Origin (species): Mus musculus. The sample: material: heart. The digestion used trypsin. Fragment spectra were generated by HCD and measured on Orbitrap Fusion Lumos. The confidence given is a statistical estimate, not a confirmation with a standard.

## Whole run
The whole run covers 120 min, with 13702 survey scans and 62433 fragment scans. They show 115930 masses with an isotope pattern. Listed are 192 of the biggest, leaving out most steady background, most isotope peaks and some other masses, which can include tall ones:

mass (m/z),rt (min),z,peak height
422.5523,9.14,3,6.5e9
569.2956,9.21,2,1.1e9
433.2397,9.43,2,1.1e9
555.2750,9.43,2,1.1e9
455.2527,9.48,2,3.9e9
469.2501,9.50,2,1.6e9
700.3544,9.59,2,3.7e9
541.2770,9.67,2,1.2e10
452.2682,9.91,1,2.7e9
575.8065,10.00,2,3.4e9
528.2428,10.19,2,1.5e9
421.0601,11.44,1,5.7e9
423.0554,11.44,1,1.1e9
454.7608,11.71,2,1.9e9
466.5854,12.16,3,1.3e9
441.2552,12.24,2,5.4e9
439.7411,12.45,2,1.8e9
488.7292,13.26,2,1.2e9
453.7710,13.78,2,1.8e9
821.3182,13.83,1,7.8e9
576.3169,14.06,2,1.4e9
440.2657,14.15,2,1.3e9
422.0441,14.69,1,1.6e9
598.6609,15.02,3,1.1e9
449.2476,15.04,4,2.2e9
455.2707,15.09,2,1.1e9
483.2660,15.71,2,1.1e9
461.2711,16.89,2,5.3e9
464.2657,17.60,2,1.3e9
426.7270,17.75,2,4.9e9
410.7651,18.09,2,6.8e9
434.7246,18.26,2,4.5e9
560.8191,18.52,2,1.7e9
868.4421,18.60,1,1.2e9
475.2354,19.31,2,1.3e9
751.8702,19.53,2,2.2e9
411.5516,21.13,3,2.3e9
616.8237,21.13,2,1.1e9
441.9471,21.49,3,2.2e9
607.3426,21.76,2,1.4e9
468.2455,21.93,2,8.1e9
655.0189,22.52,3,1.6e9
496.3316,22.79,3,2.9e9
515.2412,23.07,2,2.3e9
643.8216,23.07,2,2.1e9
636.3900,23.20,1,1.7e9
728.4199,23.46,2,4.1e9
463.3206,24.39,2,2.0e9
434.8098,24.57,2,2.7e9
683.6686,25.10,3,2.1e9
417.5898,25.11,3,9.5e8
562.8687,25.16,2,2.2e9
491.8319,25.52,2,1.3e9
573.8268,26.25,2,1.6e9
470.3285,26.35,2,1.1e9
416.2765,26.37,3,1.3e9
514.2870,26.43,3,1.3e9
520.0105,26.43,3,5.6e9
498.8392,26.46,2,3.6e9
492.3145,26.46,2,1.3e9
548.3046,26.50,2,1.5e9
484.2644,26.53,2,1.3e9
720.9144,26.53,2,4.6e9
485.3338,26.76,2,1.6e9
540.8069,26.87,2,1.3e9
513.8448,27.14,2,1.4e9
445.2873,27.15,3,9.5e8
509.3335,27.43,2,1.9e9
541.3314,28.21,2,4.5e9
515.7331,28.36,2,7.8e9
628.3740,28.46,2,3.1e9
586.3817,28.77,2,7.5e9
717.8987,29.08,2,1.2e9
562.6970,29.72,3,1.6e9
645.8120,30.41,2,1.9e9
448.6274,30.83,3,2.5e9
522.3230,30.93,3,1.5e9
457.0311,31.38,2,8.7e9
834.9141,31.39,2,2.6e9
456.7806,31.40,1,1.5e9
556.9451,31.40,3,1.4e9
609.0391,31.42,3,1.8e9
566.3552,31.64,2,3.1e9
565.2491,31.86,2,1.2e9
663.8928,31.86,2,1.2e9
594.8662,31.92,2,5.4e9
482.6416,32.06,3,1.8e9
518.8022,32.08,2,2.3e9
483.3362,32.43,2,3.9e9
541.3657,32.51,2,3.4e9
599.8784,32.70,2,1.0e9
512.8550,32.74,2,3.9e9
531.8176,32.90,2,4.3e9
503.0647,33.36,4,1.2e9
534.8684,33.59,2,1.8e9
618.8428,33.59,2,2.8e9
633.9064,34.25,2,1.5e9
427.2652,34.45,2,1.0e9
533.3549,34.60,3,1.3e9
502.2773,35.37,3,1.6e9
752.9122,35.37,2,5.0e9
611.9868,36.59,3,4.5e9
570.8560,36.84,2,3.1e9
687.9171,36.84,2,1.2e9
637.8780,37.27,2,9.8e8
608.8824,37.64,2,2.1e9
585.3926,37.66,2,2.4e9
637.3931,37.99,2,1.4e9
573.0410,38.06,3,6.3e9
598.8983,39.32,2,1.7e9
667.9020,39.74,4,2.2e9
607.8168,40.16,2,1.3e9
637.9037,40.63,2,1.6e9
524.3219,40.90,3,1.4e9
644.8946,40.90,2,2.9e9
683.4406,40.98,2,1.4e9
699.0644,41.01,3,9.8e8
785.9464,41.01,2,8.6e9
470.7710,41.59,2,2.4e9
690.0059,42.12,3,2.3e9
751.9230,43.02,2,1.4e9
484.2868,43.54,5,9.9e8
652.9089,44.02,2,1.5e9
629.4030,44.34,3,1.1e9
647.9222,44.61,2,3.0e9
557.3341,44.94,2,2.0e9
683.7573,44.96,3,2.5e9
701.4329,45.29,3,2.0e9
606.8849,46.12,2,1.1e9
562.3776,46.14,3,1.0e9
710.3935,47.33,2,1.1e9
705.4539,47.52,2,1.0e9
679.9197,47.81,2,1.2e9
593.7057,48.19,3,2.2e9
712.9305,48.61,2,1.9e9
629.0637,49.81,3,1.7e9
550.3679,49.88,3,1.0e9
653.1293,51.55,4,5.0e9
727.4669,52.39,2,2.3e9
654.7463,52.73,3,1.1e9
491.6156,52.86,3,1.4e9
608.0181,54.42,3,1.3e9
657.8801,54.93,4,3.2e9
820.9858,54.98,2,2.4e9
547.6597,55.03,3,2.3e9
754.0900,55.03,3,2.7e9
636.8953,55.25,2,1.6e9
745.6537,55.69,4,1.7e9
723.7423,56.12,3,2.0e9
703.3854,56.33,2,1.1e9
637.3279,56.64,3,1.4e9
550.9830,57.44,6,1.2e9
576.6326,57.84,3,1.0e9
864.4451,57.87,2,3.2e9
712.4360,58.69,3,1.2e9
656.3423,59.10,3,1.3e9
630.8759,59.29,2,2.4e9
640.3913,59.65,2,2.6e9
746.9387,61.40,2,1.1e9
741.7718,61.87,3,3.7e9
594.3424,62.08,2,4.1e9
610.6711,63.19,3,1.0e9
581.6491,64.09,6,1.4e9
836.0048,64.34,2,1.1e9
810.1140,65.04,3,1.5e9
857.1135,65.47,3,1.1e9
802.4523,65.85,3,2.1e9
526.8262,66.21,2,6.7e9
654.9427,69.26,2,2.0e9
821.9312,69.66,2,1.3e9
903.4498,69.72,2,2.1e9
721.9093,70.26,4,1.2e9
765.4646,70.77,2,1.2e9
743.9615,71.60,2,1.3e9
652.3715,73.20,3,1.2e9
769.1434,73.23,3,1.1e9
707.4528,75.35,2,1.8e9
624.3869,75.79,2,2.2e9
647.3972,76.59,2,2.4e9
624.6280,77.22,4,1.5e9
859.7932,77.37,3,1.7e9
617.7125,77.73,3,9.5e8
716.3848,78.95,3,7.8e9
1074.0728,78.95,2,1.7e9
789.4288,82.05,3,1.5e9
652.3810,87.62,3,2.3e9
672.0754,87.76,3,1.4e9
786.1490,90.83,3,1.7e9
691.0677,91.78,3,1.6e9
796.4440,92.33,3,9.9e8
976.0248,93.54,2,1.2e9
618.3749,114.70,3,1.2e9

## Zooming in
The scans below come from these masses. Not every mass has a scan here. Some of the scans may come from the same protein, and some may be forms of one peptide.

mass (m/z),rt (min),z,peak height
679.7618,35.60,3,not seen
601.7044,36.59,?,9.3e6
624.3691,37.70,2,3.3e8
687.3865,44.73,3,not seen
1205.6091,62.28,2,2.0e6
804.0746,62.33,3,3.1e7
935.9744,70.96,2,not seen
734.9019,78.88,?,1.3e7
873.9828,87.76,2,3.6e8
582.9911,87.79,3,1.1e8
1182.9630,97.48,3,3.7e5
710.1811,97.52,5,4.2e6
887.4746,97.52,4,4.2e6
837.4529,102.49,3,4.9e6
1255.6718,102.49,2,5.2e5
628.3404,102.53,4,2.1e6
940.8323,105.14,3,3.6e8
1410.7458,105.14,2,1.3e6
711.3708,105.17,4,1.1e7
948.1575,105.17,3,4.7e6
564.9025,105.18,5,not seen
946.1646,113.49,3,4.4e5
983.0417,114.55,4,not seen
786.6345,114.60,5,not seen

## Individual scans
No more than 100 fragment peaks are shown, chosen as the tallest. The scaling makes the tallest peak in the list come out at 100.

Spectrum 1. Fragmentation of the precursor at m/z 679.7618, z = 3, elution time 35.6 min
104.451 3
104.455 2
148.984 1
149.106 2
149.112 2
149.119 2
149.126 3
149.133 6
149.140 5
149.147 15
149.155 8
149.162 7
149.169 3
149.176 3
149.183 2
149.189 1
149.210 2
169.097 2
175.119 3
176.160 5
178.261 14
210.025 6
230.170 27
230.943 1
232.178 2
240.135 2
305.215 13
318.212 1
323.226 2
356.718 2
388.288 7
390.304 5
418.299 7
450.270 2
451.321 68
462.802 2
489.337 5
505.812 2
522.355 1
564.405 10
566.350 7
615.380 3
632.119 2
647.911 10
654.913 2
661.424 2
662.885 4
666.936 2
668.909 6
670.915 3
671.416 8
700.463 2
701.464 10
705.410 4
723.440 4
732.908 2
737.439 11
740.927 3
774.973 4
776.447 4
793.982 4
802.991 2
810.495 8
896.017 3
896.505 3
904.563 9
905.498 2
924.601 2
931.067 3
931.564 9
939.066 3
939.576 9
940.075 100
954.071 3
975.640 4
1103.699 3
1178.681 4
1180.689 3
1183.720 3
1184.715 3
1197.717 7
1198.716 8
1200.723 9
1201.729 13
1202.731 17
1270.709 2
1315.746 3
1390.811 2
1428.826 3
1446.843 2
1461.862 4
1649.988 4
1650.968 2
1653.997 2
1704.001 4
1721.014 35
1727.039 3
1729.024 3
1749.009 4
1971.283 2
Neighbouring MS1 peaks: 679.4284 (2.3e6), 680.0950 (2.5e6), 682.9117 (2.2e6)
What each peak is: 305.215 -> cleaved tag | 390.304 -> a1 | 418.299 -> b1 | 451.321 -> y1 | 489.337 -> b2 | 564.405 -> y2 | 666.936 -> y6 2+ | 668.909 -> b7 2+ | 701.464 -> y3 | 705.410 -> b4 | 737.439 -> b8 2+ | 774.973 -> y8 2+ | 776.447 -> b5 | 793.982 -> b9 2+ | 810.495 -> y9 2+
Proposed peptide: (tmtpro)-IASEAQK(tmtpro)HLK(tmtpro) (very strong, 99%)

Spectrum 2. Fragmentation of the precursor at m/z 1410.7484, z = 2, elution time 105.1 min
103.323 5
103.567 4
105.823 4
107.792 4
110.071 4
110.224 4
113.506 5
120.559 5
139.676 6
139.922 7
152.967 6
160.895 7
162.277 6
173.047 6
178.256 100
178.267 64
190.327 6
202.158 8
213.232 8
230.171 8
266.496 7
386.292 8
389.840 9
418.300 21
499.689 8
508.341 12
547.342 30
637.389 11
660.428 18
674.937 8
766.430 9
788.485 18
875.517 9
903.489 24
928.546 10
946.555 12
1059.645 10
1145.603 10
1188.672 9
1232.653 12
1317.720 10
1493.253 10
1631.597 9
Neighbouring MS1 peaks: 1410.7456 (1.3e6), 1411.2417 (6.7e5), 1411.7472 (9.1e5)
What each peak is: 110.071 -> Imm-H | 418.300 -> b1 | 508.341 -> y2 | 547.342 -> b2 | 637.389 -> y3 | 660.428 -> b3 | 766.430 -> y4 | 788.485 -> b4 | 875.517 -> b5 | 903.489 -> y5 | 928.546 -> b6-H2O | 946.555 -> b6 | 1059.645 -> b7 | 1145.603 -> y7 | 1188.672 -> b8 | 1232.653 -> y8 | 1317.720 -> b9
Proposed peptide: (tmtpro)-LELQSALEEAEASLEHEEGK(tmtpro) (very strong, 99%)

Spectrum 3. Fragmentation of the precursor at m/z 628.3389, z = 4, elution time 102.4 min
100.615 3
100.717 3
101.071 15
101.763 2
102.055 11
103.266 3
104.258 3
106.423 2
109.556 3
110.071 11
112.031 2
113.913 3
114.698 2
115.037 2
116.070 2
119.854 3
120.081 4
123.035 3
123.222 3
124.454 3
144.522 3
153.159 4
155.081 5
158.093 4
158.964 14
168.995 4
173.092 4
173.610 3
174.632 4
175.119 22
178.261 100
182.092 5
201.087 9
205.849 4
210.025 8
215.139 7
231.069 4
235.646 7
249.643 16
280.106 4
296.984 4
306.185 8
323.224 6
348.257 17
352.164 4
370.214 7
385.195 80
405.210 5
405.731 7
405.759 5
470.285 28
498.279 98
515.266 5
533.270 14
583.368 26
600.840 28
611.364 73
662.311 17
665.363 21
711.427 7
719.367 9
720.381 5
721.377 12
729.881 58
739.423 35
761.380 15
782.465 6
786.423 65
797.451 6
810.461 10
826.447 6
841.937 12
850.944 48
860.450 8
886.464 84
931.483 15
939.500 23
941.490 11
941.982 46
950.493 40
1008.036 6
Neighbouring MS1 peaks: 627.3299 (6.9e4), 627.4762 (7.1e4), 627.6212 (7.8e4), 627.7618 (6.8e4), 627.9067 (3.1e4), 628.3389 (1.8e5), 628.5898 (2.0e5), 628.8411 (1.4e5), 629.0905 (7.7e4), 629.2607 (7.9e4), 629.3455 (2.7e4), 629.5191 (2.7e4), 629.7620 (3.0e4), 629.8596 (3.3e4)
What each peak is: 101.071 -> Imm-Q | 102.055 -> Imm-E | 158.093 -> y1-NH3 | 173.092 -> internal AE-CO | 175.119 -> y1 | 201.087 -> internal AE | 249.643 -> b4 2+ | 306.185 -> b5 2+ | 370.214 -> b6 2+ | 385.195 -> b3 | 405.210 -> y3 | 405.731 -> b7 2+ | 470.285 -> a4 | 498.279 -> b4 | 533.270 -> y4 | 583.368 -> a5 | 600.840 -> y10 2+ | 611.364 -> b5 | 662.311 -> y5 | 665.363 -> y11 2+ | 711.427 -> a6 | 729.881 -> y12 2+ | 739.423 -> b6 | 761.380 -> y6 | 782.465 -> a7 | 786.423 -> y13 2+ | 810.461 -> b7 | 841.937 -> y14-H2O 2+ | 850.944 -> y14 2+ | 860.450 -> y7 | 886.464 -> y15 2+ | 931.483 -> y8 | 939.500 -> b8 | 941.490 -> y16-H2O 2+ | 941.982 -> y16-NH3 2+ | 950.493 -> y16 2+
Proposed peptide: RNNLLQAELEELRAVVEQTER (very strong, 99%)

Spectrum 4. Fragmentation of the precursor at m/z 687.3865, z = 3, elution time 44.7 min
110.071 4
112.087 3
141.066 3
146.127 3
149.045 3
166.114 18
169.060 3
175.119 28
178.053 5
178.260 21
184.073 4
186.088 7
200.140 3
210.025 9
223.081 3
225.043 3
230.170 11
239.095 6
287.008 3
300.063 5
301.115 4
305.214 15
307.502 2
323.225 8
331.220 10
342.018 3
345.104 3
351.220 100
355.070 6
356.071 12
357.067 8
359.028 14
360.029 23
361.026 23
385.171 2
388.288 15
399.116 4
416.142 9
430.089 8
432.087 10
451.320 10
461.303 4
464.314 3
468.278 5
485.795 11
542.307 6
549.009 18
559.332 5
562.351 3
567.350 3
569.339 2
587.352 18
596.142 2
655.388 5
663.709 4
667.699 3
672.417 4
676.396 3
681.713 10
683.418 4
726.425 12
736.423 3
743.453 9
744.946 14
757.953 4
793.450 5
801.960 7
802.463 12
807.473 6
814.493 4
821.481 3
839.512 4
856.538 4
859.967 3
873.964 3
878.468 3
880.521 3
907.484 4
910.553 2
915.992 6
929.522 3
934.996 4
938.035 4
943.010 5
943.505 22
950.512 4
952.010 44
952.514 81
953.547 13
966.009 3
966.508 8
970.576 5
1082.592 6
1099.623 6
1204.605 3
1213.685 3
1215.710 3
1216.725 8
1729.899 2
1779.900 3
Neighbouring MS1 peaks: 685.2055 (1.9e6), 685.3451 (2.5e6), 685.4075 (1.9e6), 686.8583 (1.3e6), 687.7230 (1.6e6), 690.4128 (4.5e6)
What each peak is: 112.087 -> Imm-R-NH3 | 166.114 -> y2 2+ | 169.060 -> b2-NH3 | 175.119 -> y1 | 186.088 -> b2 | 301.115 -> b3 | 305.214 -> cleaved tag | 331.220 -> y2 | 345.104 -> internal NDD | 399.116 -> b4-NH3 | 416.142 -> b4 | 485.795 -> y8 2+ | 542.307 -> y4-NH3 | 559.332 -> y4 | 587.352 -> y12 3+ | 655.388 -> y5-NH3 | 663.709 -> y14 3+ | 672.417 -> y5 | 676.396 -> internal K(tmtpro)EN | 681.713 -> precursor-NH3 3+ | 726.425 -> y6-NH3 | 743.453 -> y6 | 757.953 -> y10-NH3 2+ | 814.493 -> y11-NH3 2+ | 839.512 -> y7-NH3 | 856.538 -> y7 | 880.521 -> y12 2+ | 929.522 -> y13-NH3 2+ | 938.035 -> y13 2+ | 953.547 -> y8-NH3 | 970.576 -> y8 | 1082.592 -> y9-NH3 | 1099.623 -> y9 | 1204.605 -> b8
Proposed peptide: ANDDLK(tmtpro)ENIAIVERR (very strong, 99%)

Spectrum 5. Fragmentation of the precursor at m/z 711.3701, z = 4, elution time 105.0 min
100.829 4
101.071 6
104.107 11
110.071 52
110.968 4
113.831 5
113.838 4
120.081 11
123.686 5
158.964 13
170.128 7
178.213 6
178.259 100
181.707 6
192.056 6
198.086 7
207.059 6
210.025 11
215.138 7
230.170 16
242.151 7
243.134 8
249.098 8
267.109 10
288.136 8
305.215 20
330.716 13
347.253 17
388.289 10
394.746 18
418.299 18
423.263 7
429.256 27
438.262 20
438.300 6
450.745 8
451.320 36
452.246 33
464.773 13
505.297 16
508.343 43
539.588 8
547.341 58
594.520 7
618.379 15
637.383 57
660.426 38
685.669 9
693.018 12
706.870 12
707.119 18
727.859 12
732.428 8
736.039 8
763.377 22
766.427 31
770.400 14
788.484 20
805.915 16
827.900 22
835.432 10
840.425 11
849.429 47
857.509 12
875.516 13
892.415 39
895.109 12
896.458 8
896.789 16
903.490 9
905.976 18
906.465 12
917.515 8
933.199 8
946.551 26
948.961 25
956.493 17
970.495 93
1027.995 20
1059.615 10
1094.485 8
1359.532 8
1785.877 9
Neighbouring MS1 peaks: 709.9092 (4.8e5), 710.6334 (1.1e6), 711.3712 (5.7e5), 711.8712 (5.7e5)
Against scan 2, this peptide measures about 21.97 Da heavier. Shared peaks include that scan's b3, b4, b5, b6, y2, y3, y4 and y5.
What each peak is: 101.071 -> Imm-Q | 110.071 -> Imm-H | 215.138 -> internal EL-CO | 242.151 -> internal LQ | 243.134 -> internal EL | 249.098 -> internal EH-H2O | 267.109 -> internal EH | 305.215 -> cleaved tag | 418.299 -> b1 | 451.320 -> y1 | 452.246 -> y5 2+ | 508.343 -> y2 | 547.341 -> b2 | 637.383 -> y3 | 660.426 -> b3 | 685.669 -> y16 3+ | 706.870 -> precursor-H2O 4+ | 707.119 -> precursor-NH3 4+ | 727.859 -> y10 2+ | 763.377 -> y11 2+ | 766.427 -> y4 | 788.484 -> b4 | 827.900 -> y12 2+ | 857.509 -> b5-H2O | 875.516 -> b5 | 892.415 -> y13 2+ | 903.490 -> y5 | 946.551 -> b6 | 948.961 -> y14 2+ | 1027.995 -> y16 2+
Proposed peptide: (tmtpro)-LELQSALEEAEASLEHEEGK(tmtpro) with a sodium ion in place of a proton (+21.982 Da) (unlocalised) (strong, 90%)

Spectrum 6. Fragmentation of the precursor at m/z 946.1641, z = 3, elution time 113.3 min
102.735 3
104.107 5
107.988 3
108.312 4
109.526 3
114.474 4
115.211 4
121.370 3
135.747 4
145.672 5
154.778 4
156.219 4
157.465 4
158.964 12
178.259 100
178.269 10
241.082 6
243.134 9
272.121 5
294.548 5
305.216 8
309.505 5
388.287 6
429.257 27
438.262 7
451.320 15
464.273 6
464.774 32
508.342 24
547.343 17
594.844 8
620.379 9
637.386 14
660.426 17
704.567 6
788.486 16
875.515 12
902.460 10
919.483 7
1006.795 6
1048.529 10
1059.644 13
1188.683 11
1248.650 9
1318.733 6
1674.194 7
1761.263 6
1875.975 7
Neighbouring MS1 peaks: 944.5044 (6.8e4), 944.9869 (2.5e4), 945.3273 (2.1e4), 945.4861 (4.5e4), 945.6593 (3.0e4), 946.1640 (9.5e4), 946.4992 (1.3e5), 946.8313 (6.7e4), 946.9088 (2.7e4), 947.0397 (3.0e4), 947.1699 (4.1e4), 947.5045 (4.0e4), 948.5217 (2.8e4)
Against scan 2, this peptide measures about 15.99 Da heavier. Shared peaks include scan 2's b2, b3, b4, b5, b7, b8, y2 and y3. Moved by the same mass: scan 2's y5 to 919.483, y8 to 1248.650.
What each peak is: 305.216 -> cleaved tag | 451.320 -> y1 | 508.342 -> y2 | 547.343 -> b2 | 637.386 -> y3 | 660.426 -> b3 | 788.486 -> b4 | 875.515 -> b5 | 902.460 -> y5-NH3 | 919.483 -> y5 | 1048.529 -> y6 | 1059.644 -> b7 | 1188.683 -> b8 | 1248.650 -> y8
Proposed peptide: (tmtpro)-LELQSALEEAEASLEH(ox)EEGK(tmtpro) (moderate, 75%); none of these (very weak, 25%)

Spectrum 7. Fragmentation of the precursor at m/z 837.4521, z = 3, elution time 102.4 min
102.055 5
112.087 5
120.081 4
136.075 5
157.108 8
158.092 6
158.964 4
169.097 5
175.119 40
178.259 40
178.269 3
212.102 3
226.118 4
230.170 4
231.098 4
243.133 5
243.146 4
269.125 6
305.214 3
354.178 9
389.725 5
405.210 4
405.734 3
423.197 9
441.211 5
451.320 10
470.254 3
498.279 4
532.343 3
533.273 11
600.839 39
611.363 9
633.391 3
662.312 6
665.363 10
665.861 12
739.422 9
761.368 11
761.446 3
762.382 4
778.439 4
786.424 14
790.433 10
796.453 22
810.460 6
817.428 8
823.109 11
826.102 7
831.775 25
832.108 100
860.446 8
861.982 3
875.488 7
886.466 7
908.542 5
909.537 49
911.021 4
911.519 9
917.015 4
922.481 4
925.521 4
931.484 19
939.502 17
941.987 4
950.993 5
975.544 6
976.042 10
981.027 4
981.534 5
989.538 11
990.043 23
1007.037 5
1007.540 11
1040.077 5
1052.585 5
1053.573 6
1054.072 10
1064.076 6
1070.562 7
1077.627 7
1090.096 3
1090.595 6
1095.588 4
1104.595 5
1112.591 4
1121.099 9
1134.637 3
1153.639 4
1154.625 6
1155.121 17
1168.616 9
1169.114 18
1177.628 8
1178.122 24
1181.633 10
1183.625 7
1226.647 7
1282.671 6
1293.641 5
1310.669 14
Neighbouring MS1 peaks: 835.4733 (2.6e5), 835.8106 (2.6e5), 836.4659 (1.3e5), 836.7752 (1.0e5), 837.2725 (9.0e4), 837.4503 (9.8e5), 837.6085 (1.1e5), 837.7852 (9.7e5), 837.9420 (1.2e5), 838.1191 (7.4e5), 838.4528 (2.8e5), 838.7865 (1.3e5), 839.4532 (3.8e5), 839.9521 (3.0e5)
Same neutral mass as scan 3, at another charge and at about the same time. Shared peaks include scan 3's y4, y5, y7, y8, y10 2+, y11 2+, y13 2+ and y15 2+.
What each peak is: 102.055 -> Imm-E | 112.087 -> Imm-R-NH3 | 157.108 -> y1-H2O | 158.092 -> y1-NH3 | 175.119 -> y1 | 231.098 -> internal TE | 243.133 -> internal EL | 405.210 -> y3 | 405.734 -> b7 2+ | 470.254 -> b8 2+ | 498.279 -> b4 | 533.273 -> y4 | 600.839 -> y10 2+ | 611.363 -> b5 | 662.312 -> y5 | 665.363 -> y11 2+ | 665.861 -> y11 2+ iso1 | 739.422 -> b6 | 786.424 -> y13 2+ | 790.433 -> b13 2+ | 810.460 -> b7 | 831.775 -> precursor-NH3 3+ | 860.446 -> y7 | 875.488 -> b15 2+ | 886.466 -> y15 2+ | 922.481 -> b8-NH3 | 931.484 -> y8 | 939.502 -> b8 | 941.987 -> y16-NH3 2+ | 981.027 -> b17-NH3 2+ | 981.534 -> b17-NH3 2+ iso1 | 989.538 -> b17 2+ | 990.043 -> b17 2+ iso1 | 1007.037 -> y17 2+ | 1007.540 -> y17 2+ iso1 | 1052.585 -> b9 | 1053.573 -> b18 2+ | 1054.072 -> b18 2+ iso1 | 1070.562 -> y9-NH3 | 1095.588 -> b19-NH3 2+ | 1153.639 -> a10 | 1168.616 -> b20 2+ | 1169.114 -> y20-NH3 2+ | 1177.628 -> y20 2+ | 1181.633 -> b10 | 1282.671 -> a11 | 1293.641 -> b11-NH3 | 1310.669 -> b11
Proposed peptide: RNNLLQAELEELRAVVEQTER (very strong, 99%)

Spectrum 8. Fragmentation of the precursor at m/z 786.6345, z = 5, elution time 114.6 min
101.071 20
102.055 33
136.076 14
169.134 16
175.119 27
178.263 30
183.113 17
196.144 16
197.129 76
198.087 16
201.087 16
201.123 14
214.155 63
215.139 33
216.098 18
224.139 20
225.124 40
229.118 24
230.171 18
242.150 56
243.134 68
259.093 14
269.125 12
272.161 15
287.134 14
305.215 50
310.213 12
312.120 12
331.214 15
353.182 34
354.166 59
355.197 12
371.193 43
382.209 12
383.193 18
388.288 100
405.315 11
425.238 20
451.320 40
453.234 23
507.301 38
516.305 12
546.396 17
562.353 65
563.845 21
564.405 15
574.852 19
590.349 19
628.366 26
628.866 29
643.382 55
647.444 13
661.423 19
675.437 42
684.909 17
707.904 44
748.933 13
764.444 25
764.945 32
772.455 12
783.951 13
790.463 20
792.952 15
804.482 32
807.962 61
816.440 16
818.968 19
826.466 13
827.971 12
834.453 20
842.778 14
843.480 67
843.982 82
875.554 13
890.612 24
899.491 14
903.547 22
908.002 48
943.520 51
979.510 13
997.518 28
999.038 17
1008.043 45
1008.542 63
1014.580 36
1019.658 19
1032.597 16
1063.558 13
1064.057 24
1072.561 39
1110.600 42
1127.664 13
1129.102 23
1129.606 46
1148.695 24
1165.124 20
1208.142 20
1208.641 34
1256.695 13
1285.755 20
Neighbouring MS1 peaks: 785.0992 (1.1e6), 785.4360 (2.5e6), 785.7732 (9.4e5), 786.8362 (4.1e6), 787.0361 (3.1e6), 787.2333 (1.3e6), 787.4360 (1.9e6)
What each peak is: 101.071 -> a1 | 102.055 -> Imm-E | 175.119 -> y1 | 183.113 -> internal SL-H2O | 198.087 -> internal QS-H2O | 201.087 -> internal EA | 201.123 -> internal SL | 214.155 -> a2 | 215.139 -> internal LE-CO | 216.098 -> internal QS | 224.139 -> b2-H2O | 225.124 -> b2-NH3 | 229.118 -> internal EV | 242.150 -> b2 | 243.134 -> internal LE | 259.093 -> internal EE | 269.125 -> internal QSA-H2O | 272.161 -> internal SAL | 287.134 -> internal QSA | 305.215 -> cleaved tag | 353.182 -> b3-H2O | 354.166 -> b3-NH3 | 371.193 -> b3 | 453.234 -> b4-NH3 | 507.301 -> b6-H2O 2+ | 516.305 -> b6 2+ | 546.396 -> internal K(tmtpro)L | 562.353 -> internal EK(tmtpro) | 563.845 -> b7-H2O 2+ | 574.852 -> y7 2+ | 628.366 -> b8-H2O 2+ | 628.866 -> b8-H2O 2+ iso1 | 643.382 -> y8 2+ | 661.423 -> internal VEK(tmtpro) | 675.437 -> internal EK(tmtpro)L | 684.909 -> b9-H2O 2+ | 707.904 -> y9 2+ | 748.933 -> b10-H2O 2+ | 764.444 -> y10 2+ | 764.945 -> y10 2+ iso1 | 790.463 -> internal EVEK(tmtpro) | 792.952 -> b11-NH3 2+ | 804.482 -> internal EK(tmtpro)LE | 807.962 -> y11 2+ | 827.971 -> b12-H2O 2+ | 843.480 -> y12 2+ | 843.982 -> y12 2+ iso1 | 890.612 -> y5 | 899.491 -> y13-NH3 2+ | 908.002 -> y13 2+ | 943.520 -> y14 2+ | 999.038 -> y15-H2O 2+ | 1008.043 -> y15 2+ | 1008.542 -> y15 2+ iso1 | 1014.580 -> b6-NH3 | 1019.658 -> y6 | 1063.558 -> y16-H2O 2+ | 1064.057 -> y16-NH3 2+ | 1072.561 -> y16 2+ | 1127.664 -> b7-NH3 | 1129.102 -> y17 2+ | 1129.606 -> y17 2+ iso1 | 1148.695 -> y7 | 1208.142 -> y19 2+ | 1208.641 -> y19 2+ iso1 | 1285.755 -> y8
Proposed peptide: QLEVEK(tmtpro)LELQSALEEAEASLEHEEGK(tmtpro)ILR (very strong, 99%)

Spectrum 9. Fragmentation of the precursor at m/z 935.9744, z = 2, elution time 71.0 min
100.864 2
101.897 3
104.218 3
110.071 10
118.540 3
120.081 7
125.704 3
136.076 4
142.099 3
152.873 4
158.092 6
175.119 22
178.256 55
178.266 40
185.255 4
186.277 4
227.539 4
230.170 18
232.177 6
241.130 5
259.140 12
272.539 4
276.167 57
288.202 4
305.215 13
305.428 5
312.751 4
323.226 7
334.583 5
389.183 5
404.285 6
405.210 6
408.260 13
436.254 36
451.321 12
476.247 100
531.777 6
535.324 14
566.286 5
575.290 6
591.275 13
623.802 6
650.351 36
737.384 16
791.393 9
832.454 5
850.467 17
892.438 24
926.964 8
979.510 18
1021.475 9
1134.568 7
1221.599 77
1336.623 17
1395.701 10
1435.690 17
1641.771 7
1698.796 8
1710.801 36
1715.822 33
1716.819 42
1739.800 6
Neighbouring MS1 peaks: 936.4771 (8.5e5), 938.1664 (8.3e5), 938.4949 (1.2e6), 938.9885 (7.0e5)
What each peak is: 158.092 -> y1-NH3 | 175.119 -> y1 | 259.140 -> y2-NH3 | 276.167 -> y2 | 305.215 -> cleaved tag | 405.210 -> y3 | 408.260 -> a1 | 436.254 -> b1 | 476.247 -> y4 | 535.324 -> b2 | 591.275 -> y5 | 650.351 -> b3 | 737.384 -> b4 | 791.393 -> y7 | 832.454 -> b5-H2O | 850.467 -> b5 | 892.438 -> y8 | 926.964 -> precursor-H2O 2+ | 979.510 -> b6 | 1021.475 -> y9 | 1134.568 -> y10 | 1221.599 -> y11 | 1336.623 -> y12 | 1395.701 -> b10 | 1435.690 -> y13
Proposed peptide: (tmtpro)-MVDSLQ(deam)TSLDAETR (very strong, 99%)

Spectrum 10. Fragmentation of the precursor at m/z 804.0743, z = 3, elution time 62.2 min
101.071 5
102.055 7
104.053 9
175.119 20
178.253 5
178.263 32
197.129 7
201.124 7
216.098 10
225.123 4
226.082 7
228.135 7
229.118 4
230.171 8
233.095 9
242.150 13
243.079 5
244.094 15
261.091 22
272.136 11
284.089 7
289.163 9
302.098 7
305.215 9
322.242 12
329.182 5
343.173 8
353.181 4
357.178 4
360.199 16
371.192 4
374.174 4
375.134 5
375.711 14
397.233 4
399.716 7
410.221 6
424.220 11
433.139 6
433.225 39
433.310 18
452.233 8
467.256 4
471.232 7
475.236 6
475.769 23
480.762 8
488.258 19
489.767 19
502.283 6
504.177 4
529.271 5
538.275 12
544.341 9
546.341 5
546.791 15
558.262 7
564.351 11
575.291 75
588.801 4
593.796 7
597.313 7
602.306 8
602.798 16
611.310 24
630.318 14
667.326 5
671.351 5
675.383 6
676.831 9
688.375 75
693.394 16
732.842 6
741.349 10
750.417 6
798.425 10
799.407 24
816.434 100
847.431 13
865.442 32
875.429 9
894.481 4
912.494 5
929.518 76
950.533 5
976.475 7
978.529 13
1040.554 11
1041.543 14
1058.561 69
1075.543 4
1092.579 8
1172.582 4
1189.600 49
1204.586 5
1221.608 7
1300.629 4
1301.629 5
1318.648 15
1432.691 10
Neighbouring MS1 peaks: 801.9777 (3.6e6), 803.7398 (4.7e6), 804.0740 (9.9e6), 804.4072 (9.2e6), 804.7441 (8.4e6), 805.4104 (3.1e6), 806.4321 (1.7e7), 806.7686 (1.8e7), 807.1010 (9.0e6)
What each peak is: 101.071 -> Imm-Q | 102.055 -> Imm-E | 104.053 -> Imm-M | 175.119 -> y1 | 201.124 -> internal LS | 216.098 -> internal SQ | 226.082 -> internal NE-H2O | 228.135 -> internal LN | 229.118 -> internal DL | 233.095 -> internal ME-CO | 242.150 -> internal IQ | 243.079 -> internal ME-H2O | 244.094 -> internal NE | 261.091 -> internal ME | 272.136 -> y2-NH3 | 284.089 -> internal EGD-H2O | 289.163 -> y2 | 302.098 -> internal EGD | 305.215 -> cleaved tag | 329.182 -> internal QLS | 343.173 -> y3-NH3 | 353.181 -> internal EIQ-H2O | 357.178 -> internal LNE | 360.199 -> y3 | 371.192 -> internal EIQ | 374.174 -> internal MEI | 375.134 -> internal NEM | 375.711 -> b4 2+ | 399.716 -> y7-H2O 2+ | 424.220 -> b5-H2O 2+ | 433.139 -> internal MEGD | 433.225 -> b5 2+ | 433.310 -> b1 | 471.232 -> y4-NH3 | 480.762 -> b6-H2O 2+ | 488.258 -> y4 | 489.767 -> b6 2+ | 504.177 -> internal NEME | 538.275 -> b7-NH3 2+ | 546.341 -> b2-H2O | 546.791 -> b7 2+ | 558.262 -> y5-NH3 | 564.351 -> b2 | 575.291 -> y5 | 602.306 -> b8-H2O 2+ | 602.798 -> b8-NH3 2+ | 611.310 -> b8 2+ | 671.351 -> y6-NH3 | 675.383 -> b3-H2O | 676.831 -> b9 2+ | 688.375 -> y6 | 693.394 -> b3 | 732.842 -> b10-NH3 2+ | 741.349 -> b10 2+ | 750.417 -> b4 | 798.425 -> y7-H2O | 799.407 -> y7-NH3 | 816.434 -> y7 | 847.431 -> b5-H2O | 865.442 -> b5 | 912.494 -> y8-NH3 | 929.518 -> y8 | 950.533 -> a6 | 978.529 -> b6 | 1040.554 -> y9-H2O | 1041.543 -> y9-NH3 | 1058.561 -> y9 | 1075.543 -> b7-NH3 | 1092.579 -> b7 | 1172.582 -> y10-NH3 | 1189.600 -> y10 | 1204.586 -> b8-NH3 | 1221.608 -> b8 | 1300.629 -> y11-H2O | 1301.629 -> y11-NH3 | 1318.648 -> y11 | 1432.691 -> y12
Proposed peptide: (tmtpro)-KMEGDLNEMEIQLSQANR (strong, 95%)

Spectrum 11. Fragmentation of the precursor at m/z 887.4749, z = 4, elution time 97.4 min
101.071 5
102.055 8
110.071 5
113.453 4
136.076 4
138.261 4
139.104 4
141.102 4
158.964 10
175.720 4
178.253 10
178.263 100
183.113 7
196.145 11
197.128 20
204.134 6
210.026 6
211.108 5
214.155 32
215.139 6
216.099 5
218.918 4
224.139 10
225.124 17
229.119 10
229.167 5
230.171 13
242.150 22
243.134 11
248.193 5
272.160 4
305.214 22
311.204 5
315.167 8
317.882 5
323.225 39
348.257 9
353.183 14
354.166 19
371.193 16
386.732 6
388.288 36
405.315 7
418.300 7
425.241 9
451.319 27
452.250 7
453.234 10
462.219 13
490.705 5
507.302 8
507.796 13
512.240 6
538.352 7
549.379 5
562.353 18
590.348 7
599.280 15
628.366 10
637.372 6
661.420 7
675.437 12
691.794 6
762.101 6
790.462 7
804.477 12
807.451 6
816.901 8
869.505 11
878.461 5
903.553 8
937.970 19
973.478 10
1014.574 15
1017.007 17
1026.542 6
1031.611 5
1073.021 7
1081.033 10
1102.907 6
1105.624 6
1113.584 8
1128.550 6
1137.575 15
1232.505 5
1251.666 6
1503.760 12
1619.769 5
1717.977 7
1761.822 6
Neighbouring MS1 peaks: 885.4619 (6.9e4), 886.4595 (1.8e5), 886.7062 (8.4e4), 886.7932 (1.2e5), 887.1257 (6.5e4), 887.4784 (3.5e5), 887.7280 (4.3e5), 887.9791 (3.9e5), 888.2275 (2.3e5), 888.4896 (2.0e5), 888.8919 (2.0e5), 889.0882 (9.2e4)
Against scan 8, the neutral mass is about 382.27 Da lighter. Recurring here: scan 8's b2 and b3. Shifted by that mass, divided by the ion's charge: that scan's y8 2+ to 452.250 (y5 2+ here), y15 2+ to 816.901 (y12 2+ here), y17 2+ to 937.970 (y14 2+ here), y19 2+ to 1017.007 (y16 2+ here).
What each peak is: 101.071 -> a1 | 102.055 -> Imm-E | 110.071 -> Imm-H | 214.155 -> a2 | 224.139 -> b2-H2O | 225.124 -> b2-NH3 | 242.150 -> b2 | 272.160 -> internal SAL | 305.214 -> cleaved tag | 353.183 -> b3-H2O | 354.166 -> b3-NH3 | 371.193 -> b3 | 451.319 -> y1 | 452.250 -> y5 2+ | 453.234 -> b4-NH3 | 507.302 -> b6-H2O 2+ | 507.796 -> b6-NH3 2+ | 628.366 -> b8-H2O 2+ | 661.420 -> internal VEK(tmtpro) | 675.437 -> internal EK(tmtpro)L | 790.462 -> internal EVEK(tmtpro) | 804.477 -> internal EK(tmtpro)LE | 816.901 -> y12 2+ | 937.970 -> y14 2+ | 973.478 -> y15 2+ | 1014.574 -> b6-NH3 | 1017.007 -> y16 2+ | 1026.542 -> y22 3+ | 1031.611 -> b6 | 1081.033 -> y17 2+ | 1113.584 -> b17-H2O 2+ | 1137.575 -> y18 2+ | 1503.760 -> y11
Proposed peptide: QLEVEK(tmtpro)LELQSALEEAEASLEHEEGK(tmtpro) (very strong, 99%)

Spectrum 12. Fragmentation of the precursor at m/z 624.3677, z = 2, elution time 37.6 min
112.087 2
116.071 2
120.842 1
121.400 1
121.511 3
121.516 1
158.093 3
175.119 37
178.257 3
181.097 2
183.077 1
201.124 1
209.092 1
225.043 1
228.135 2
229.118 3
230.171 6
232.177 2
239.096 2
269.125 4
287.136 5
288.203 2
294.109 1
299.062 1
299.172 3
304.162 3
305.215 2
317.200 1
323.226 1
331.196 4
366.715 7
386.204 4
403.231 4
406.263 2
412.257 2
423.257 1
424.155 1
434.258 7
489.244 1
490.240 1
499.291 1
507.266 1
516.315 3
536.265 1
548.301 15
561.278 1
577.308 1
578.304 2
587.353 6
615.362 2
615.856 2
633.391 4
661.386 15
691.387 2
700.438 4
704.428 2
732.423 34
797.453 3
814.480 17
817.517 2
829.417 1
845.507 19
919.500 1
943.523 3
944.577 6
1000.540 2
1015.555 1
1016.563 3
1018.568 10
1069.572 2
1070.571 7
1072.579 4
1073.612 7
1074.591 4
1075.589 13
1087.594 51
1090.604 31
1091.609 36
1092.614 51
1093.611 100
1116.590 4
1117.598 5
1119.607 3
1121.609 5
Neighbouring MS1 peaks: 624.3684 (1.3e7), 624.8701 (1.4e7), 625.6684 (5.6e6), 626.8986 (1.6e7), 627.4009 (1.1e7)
What each peak is: 112.087 -> Imm-R-NH3 | 158.093 -> y1-NH3 | 175.119 -> y1 | 287.136 -> y2-NH3 | 299.172 -> internal NIA | 304.162 -> y2 | 305.215 -> cleaved tag | 386.204 -> y3-NH3 | 403.231 -> y3 | 406.263 -> a1 | 412.257 -> internal NIAI | 434.258 -> b1 | 499.291 -> y4-NH3 | 516.315 -> y4 | 548.301 -> b2 | 587.353 -> y5 | 615.362 -> precursor-H2O 2+ | 615.856 -> precursor-NH3 2+ | 633.391 -> a3 | 661.386 -> b3 | 700.438 -> y6 | 704.428 -> a4 | 732.423 -> b4 | 797.453 -> y7-NH3 | 814.480 -> y7 | 817.517 -> a5 | 845.507 -> b5 | 944.577 -> b6 | 1073.612 -> b7
Proposed peptide: (tmtpro)-ENIAIVER (very strong, 99%)

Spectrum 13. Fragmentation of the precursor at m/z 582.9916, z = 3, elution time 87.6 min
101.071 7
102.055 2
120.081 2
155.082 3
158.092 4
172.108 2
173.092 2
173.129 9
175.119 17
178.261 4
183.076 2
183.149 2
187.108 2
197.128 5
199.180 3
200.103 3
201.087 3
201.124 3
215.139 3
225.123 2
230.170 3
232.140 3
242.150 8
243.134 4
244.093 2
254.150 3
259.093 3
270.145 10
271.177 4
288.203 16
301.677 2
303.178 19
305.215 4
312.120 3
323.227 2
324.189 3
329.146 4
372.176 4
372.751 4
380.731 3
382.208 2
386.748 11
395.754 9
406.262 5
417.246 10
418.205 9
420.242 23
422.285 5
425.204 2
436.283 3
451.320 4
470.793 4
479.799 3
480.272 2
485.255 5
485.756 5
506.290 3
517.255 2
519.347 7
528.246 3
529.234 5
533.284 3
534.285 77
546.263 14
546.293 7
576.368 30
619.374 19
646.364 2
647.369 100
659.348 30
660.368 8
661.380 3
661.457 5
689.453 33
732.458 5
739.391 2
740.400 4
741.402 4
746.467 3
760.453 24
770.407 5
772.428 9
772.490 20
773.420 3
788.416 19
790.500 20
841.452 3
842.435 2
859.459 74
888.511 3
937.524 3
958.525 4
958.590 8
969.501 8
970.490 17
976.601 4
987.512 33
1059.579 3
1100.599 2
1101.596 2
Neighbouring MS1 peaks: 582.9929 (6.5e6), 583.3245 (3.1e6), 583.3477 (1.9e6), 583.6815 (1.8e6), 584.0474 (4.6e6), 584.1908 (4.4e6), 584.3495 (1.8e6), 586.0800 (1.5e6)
What each peak is: 101.071 -> Imm-Q | 102.055 -> Imm-E | 158.092 -> y1-NH3 | 172.108 -> internal QA-CO | 173.092 -> internal AE-CO | 175.119 -> y1 | 183.076 -> internal AE-H2O | 200.103 -> internal QA | 201.087 -> internal AE | 215.139 -> internal EL-CO | 225.123 -> internal EL-H2O | 242.150 -> internal LQ | 243.134 -> internal EL | 259.093 -> internal EE | 271.177 -> y2-NH3 | 288.203 -> y2 | 305.215 -> cleaved tag | 329.146 -> internal QAE | 372.176 -> internal ELE | 417.246 -> y3 | 420.242 -> b1 | 485.255 -> y8-H2O 2+ | 485.756 -> y8-H2O 2+ iso1 | 506.290 -> a2 | 517.255 -> b2-NH3 | 534.285 -> b2 | 546.293 -> y4 | 619.374 -> a3 | 647.369 -> b3 | 732.458 -> a4 | 760.453 -> b4 | 770.407 -> y6-H2O | 788.416 -> y6 | 859.459 -> y7 | 888.511 -> b5 | 969.501 -> y8-H2O | 970.490 -> y8-NH3 | 987.512 -> y8 | 1100.599 -> y9 | 1101.596 -> y9 iso1
Proposed peptide: (tmtpro)-N(deam)NLLQAELEELR (strong, 95%)

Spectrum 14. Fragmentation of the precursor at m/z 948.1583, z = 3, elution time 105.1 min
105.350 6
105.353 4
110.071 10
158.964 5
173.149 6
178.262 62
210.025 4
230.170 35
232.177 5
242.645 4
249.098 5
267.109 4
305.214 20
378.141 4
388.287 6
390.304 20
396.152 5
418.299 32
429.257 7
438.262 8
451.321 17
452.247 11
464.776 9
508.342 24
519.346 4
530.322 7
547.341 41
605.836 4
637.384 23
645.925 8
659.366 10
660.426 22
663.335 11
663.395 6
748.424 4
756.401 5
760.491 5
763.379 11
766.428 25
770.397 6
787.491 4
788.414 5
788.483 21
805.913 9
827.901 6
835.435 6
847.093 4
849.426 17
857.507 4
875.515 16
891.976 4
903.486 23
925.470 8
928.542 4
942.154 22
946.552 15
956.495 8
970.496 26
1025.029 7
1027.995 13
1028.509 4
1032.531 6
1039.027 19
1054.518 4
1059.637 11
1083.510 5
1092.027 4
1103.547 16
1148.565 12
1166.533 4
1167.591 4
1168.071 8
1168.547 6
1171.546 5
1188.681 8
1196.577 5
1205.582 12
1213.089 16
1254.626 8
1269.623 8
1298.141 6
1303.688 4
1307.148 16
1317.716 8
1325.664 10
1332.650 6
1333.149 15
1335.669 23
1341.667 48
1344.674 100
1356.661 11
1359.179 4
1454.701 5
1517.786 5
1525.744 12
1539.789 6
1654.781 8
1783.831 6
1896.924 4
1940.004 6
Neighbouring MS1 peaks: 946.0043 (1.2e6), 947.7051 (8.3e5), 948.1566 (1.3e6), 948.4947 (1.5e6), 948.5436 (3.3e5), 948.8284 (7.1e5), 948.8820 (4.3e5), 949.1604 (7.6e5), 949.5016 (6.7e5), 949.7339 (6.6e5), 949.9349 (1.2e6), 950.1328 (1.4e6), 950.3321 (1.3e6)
Same neutral mass and time as scan 5, whose y2, y3, y4, y5, y5 2+, y11 2+, y12 2+ and y16 2+ recur. So it is probably the same peptide, although on its own this scan gives no match.
What each peak is: none
Proposed peptide: unknown

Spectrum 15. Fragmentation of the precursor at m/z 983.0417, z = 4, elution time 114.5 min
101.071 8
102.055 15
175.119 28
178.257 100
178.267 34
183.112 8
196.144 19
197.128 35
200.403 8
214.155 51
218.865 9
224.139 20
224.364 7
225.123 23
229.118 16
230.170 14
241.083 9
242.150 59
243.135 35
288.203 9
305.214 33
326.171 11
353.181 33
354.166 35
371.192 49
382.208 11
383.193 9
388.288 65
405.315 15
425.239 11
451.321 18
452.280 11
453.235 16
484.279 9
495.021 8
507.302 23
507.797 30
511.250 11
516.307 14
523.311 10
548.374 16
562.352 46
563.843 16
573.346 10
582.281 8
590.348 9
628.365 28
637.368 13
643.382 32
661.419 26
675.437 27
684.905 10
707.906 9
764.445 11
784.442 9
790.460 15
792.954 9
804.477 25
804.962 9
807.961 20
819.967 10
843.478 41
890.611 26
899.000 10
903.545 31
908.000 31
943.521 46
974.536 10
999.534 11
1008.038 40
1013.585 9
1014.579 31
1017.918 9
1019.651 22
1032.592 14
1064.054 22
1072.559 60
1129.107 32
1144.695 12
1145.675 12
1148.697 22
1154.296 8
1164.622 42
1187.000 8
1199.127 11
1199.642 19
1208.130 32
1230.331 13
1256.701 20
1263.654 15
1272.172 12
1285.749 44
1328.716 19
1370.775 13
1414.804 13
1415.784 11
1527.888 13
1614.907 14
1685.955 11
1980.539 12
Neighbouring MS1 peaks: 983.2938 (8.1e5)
Same neutral mass as scan 8, in a different charge state and at about the same time. The peaks in common include that scan's y11 2+, y12 2+, y13 2+, y14 2+, y15 2+, y16 2+, y17 2+ and y19 2+.
What each peak is: 101.071 -> a1 | 102.055 -> Imm-E | 175.119 -> y1 | 214.155 -> a2 | 224.139 -> b2-H2O | 225.123 -> b2-NH3 | 229.118 -> internal EV | 242.150 -> b2 | 243.135 -> internal LE | 288.203 -> y2 | 305.214 -> cleaved tag | 353.181 -> b3-H2O | 354.166 -> b3-NH3 | 371.192 -> b3 | 453.235 -> b4-NH3 | 484.279 -> internal LELQ | 507.302 -> b6-H2O 2+ | 507.797 -> b6-NH3 2+ | 516.307 -> b6 2+ | 562.352 -> internal EK(tmtpro) | 563.843 -> b7-H2O 2+ | 582.281 -> b5-NH3 | 628.365 -> b8-H2O 2+ | 637.368 -> b8 2+ | 643.382 -> y8 2+ | 661.419 -> internal VEK(tmtpro) | 675.437 -> internal EK(tmtpro)L | 684.905 -> b9-H2O 2+ | 707.906 -> y9 2+ | 764.445 -> y10 2+ | 790.460 -> internal EVEK(tmtpro) | 792.954 -> b11-NH3 2+ | 804.477 -> internal EK(tmtpro)LE | 807.961 -> y11 2+ | 843.478 -> y12 2+ | 890.611 -> y5 | 899.000 -> y13-H2O 2+ | 908.000 -> y13 2+ | 943.521 -> y14 2+ | 999.534 -> y15-NH3 2+ | 1008.038 -> y15 2+ | 1013.585 -> b6-H2O | 1014.579 -> b6-NH3 | 1019.651 -> y6 | 1064.054 -> y16-NH3 2+ | 1072.559 -> y16 2+ | 1129.107 -> y17 2+ | 1144.695 -> b7 | 1148.697 -> y7 | 1164.622 -> y18 2+ | 1187.000 -> y26 3+ | 1199.127 -> y19-H2O 2+ | 1199.642 -> y19-NH3 2+ | 1208.130 -> y19 2+ | 1256.701 -> b8-NH3 | 1263.654 -> y20-NH3 2+ | 1272.172 -> y20 2+ | 1285.749 -> y8 | 1328.716 -> y21 2+ | 1414.804 -> y9 | 1527.888 -> y10 | 1614.907 -> y11 | 1685.955 -> y12
Proposed peptide: QLEVEK(tmtpro)LELQSALEEAEASLEHEEGK(tmtpro)ILR (very strong, 99%)

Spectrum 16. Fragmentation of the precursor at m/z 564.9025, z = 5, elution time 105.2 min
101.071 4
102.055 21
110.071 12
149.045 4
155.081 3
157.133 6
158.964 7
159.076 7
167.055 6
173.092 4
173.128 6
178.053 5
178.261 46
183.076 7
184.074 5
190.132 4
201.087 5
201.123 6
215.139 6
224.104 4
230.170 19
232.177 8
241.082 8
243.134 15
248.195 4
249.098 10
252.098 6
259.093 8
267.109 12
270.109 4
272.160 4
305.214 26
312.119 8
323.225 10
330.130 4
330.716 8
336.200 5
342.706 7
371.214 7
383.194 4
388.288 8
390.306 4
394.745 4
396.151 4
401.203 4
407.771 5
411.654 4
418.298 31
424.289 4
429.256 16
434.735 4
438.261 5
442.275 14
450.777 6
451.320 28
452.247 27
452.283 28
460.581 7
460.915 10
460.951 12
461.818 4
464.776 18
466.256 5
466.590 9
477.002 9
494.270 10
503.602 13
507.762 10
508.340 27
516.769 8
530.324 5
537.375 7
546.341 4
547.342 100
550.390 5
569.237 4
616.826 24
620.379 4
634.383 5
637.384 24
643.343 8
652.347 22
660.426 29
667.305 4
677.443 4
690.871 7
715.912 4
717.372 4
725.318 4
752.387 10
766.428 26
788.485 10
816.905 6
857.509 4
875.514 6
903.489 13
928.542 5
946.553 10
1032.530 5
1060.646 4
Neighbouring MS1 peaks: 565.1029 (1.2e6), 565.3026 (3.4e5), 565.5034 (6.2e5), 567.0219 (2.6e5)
Same neutral mass as scan 2, at another charge and at about the same time. Shared peaks include scan 2's b3, b4, b5, b6, y2, y3, y4 and y5.
What each peak is: 101.071 -> Imm-Q | 102.055 -> Imm-E | 110.071 -> Imm-H | 159.076 -> internal SA | 173.092 -> internal EA-CO | 173.128 -> internal SL-CO | 183.076 -> internal EA-H2O | 201.087 -> internal EA | 201.123 -> internal SL | 215.139 -> internal EL-CO | 241.082 -> internal EE-H2O | 243.134 -> internal EL | 249.098 -> internal EH-H2O | 259.093 -> internal EE | 267.109 -> internal EH | 272.160 -> internal SAL | 305.214 -> cleaved tag | 312.119 -> internal EEA-H2O | 330.130 -> internal EEA | 390.306 -> a1 | 396.151 -> internal EHE | 401.203 -> internal SALE | 418.298 -> b1 | 451.320 -> y1 | 452.247 -> y5 2+ | 507.762 -> y6-H2O 2+ | 508.340 -> y2 | 516.769 -> y6 2+ | 547.342 -> b2 | 616.826 -> y8 2+ | 637.384 -> y3 | 643.343 -> y9-H2O 2+ | 652.347 -> y9 2+ | 660.426 -> b3 | 752.387 -> y11 2+ | 766.428 -> y4 | 788.485 -> b4 | 816.905 -> y12 2+ | 857.509 -> b5-H2O | 875.514 -> b5 | 903.489 -> y5 | 928.542 -> b6-H2O | 946.553 -> b6 | 1032.530 -> y6
Proposed peptide: (tmtpro)-LELQSALEEAEASLEHEEGK(tmtpro) (very strong, 99%)

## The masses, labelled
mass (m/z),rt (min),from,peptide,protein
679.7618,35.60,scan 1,(tmtpro)-IASEAQK(tmtpro)HLK(tmtpro),Myh6
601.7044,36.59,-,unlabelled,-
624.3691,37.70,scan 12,(tmtpro)-ENIAIVER,Myh6 (or a close relative)
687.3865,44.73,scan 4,ANDDLK(tmtpro)ENIAIVERR,Myh6 (or a close relative)
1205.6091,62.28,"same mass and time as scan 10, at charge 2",(tmtpro)-KMEGDLNEMEIQLSQANR,Myh6
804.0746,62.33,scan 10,(tmtpro)-KMEGDLNEMEIQLSQANR,Myh6
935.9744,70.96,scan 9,(tmtpro)-MVDSLQ(deam)TSLDAETR,Myh6 (or a close relative)
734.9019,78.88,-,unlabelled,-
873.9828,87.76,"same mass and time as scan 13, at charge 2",(tmtpro)-N(deam)NLLQAELEELR,Myh6 (or a close relative)
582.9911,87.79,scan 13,(tmtpro)-N(deam)NLLQAELEELR,Myh6 (or a close relative)
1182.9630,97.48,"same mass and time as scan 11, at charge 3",QLEVEK(tmtpro)LELQSALEEAEASLEHEEGK(tmtpro),Myh6
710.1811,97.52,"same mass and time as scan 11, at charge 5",QLEVEK(tmtpro)LELQSALEEAEASLEHEEGK(tmtpro),Myh6
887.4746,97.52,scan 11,QLEVEK(tmtpro)LELQSALEEAEASLEHEEGK(tmtpro),Myh6
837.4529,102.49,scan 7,RNNLLQAELEELRAVVEQTER,Myh6 (or a close relative)
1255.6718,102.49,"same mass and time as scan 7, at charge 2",RNNLLQAELEELRAVVEQTER,Myh6 (or a close relative)
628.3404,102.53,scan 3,RNNLLQAELEELRAVVEQTER,Myh6 (or a close relative)
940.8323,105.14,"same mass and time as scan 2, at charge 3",(tmtpro)-LELQSALEEAEASLEHEEGK(tmtpro),Myh6 (or a close relative)
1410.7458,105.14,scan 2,(tmtpro)-LELQSALEEAEASLEHEEGK(tmtpro),Myh6 (or a close relative)
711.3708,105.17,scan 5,"(tmtpro)-LELQSALEEAEASLEHEEGK(tmtpro), carrying a sodium ion in place of a proton (+21.982 Da) at an undetermined site",Myh6 (or a close relative)
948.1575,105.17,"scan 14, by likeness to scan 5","(tmtpro)-LELQSALEEAEASLEHEEGK(tmtpro) and a sodium ion in place of a proton (+21.982 Da), position not fixed by the fragments",Myh6 (or a close relative)
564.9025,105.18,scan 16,(tmtpro)-LELQSALEEAEASLEHEEGK(tmtpro),Myh6 (or a close relative)
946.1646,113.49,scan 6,(tmtpro)-LELQSALEEAEASLEH(ox)EEGK(tmtpro) (uncertain),"Myh6 (or a close relative), if the peptide is right"
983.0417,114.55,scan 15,QLEVEK(tmtpro)LELQSALEEAEASLEHEEGK(tmtpro)ILR,Myh6
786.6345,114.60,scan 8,QLEVEK(tmtpro)LELQSALEEAEASLEHEEGK(tmtpro)ILR,Myh6

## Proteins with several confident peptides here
- Scans 1, 2, 3, 4, 5, 7, 8, 9, 10, 11, 12, 13, 15 and 16: 10 peptides of Myosin-6 (Myh6, Q02566). These scans cover residues 1534-1562, 1595-1608, 1619-1646 and 1665-1699 of its 1938 residues. 6 of the peptides could also come from a close relative. Scan 6 may belong here too.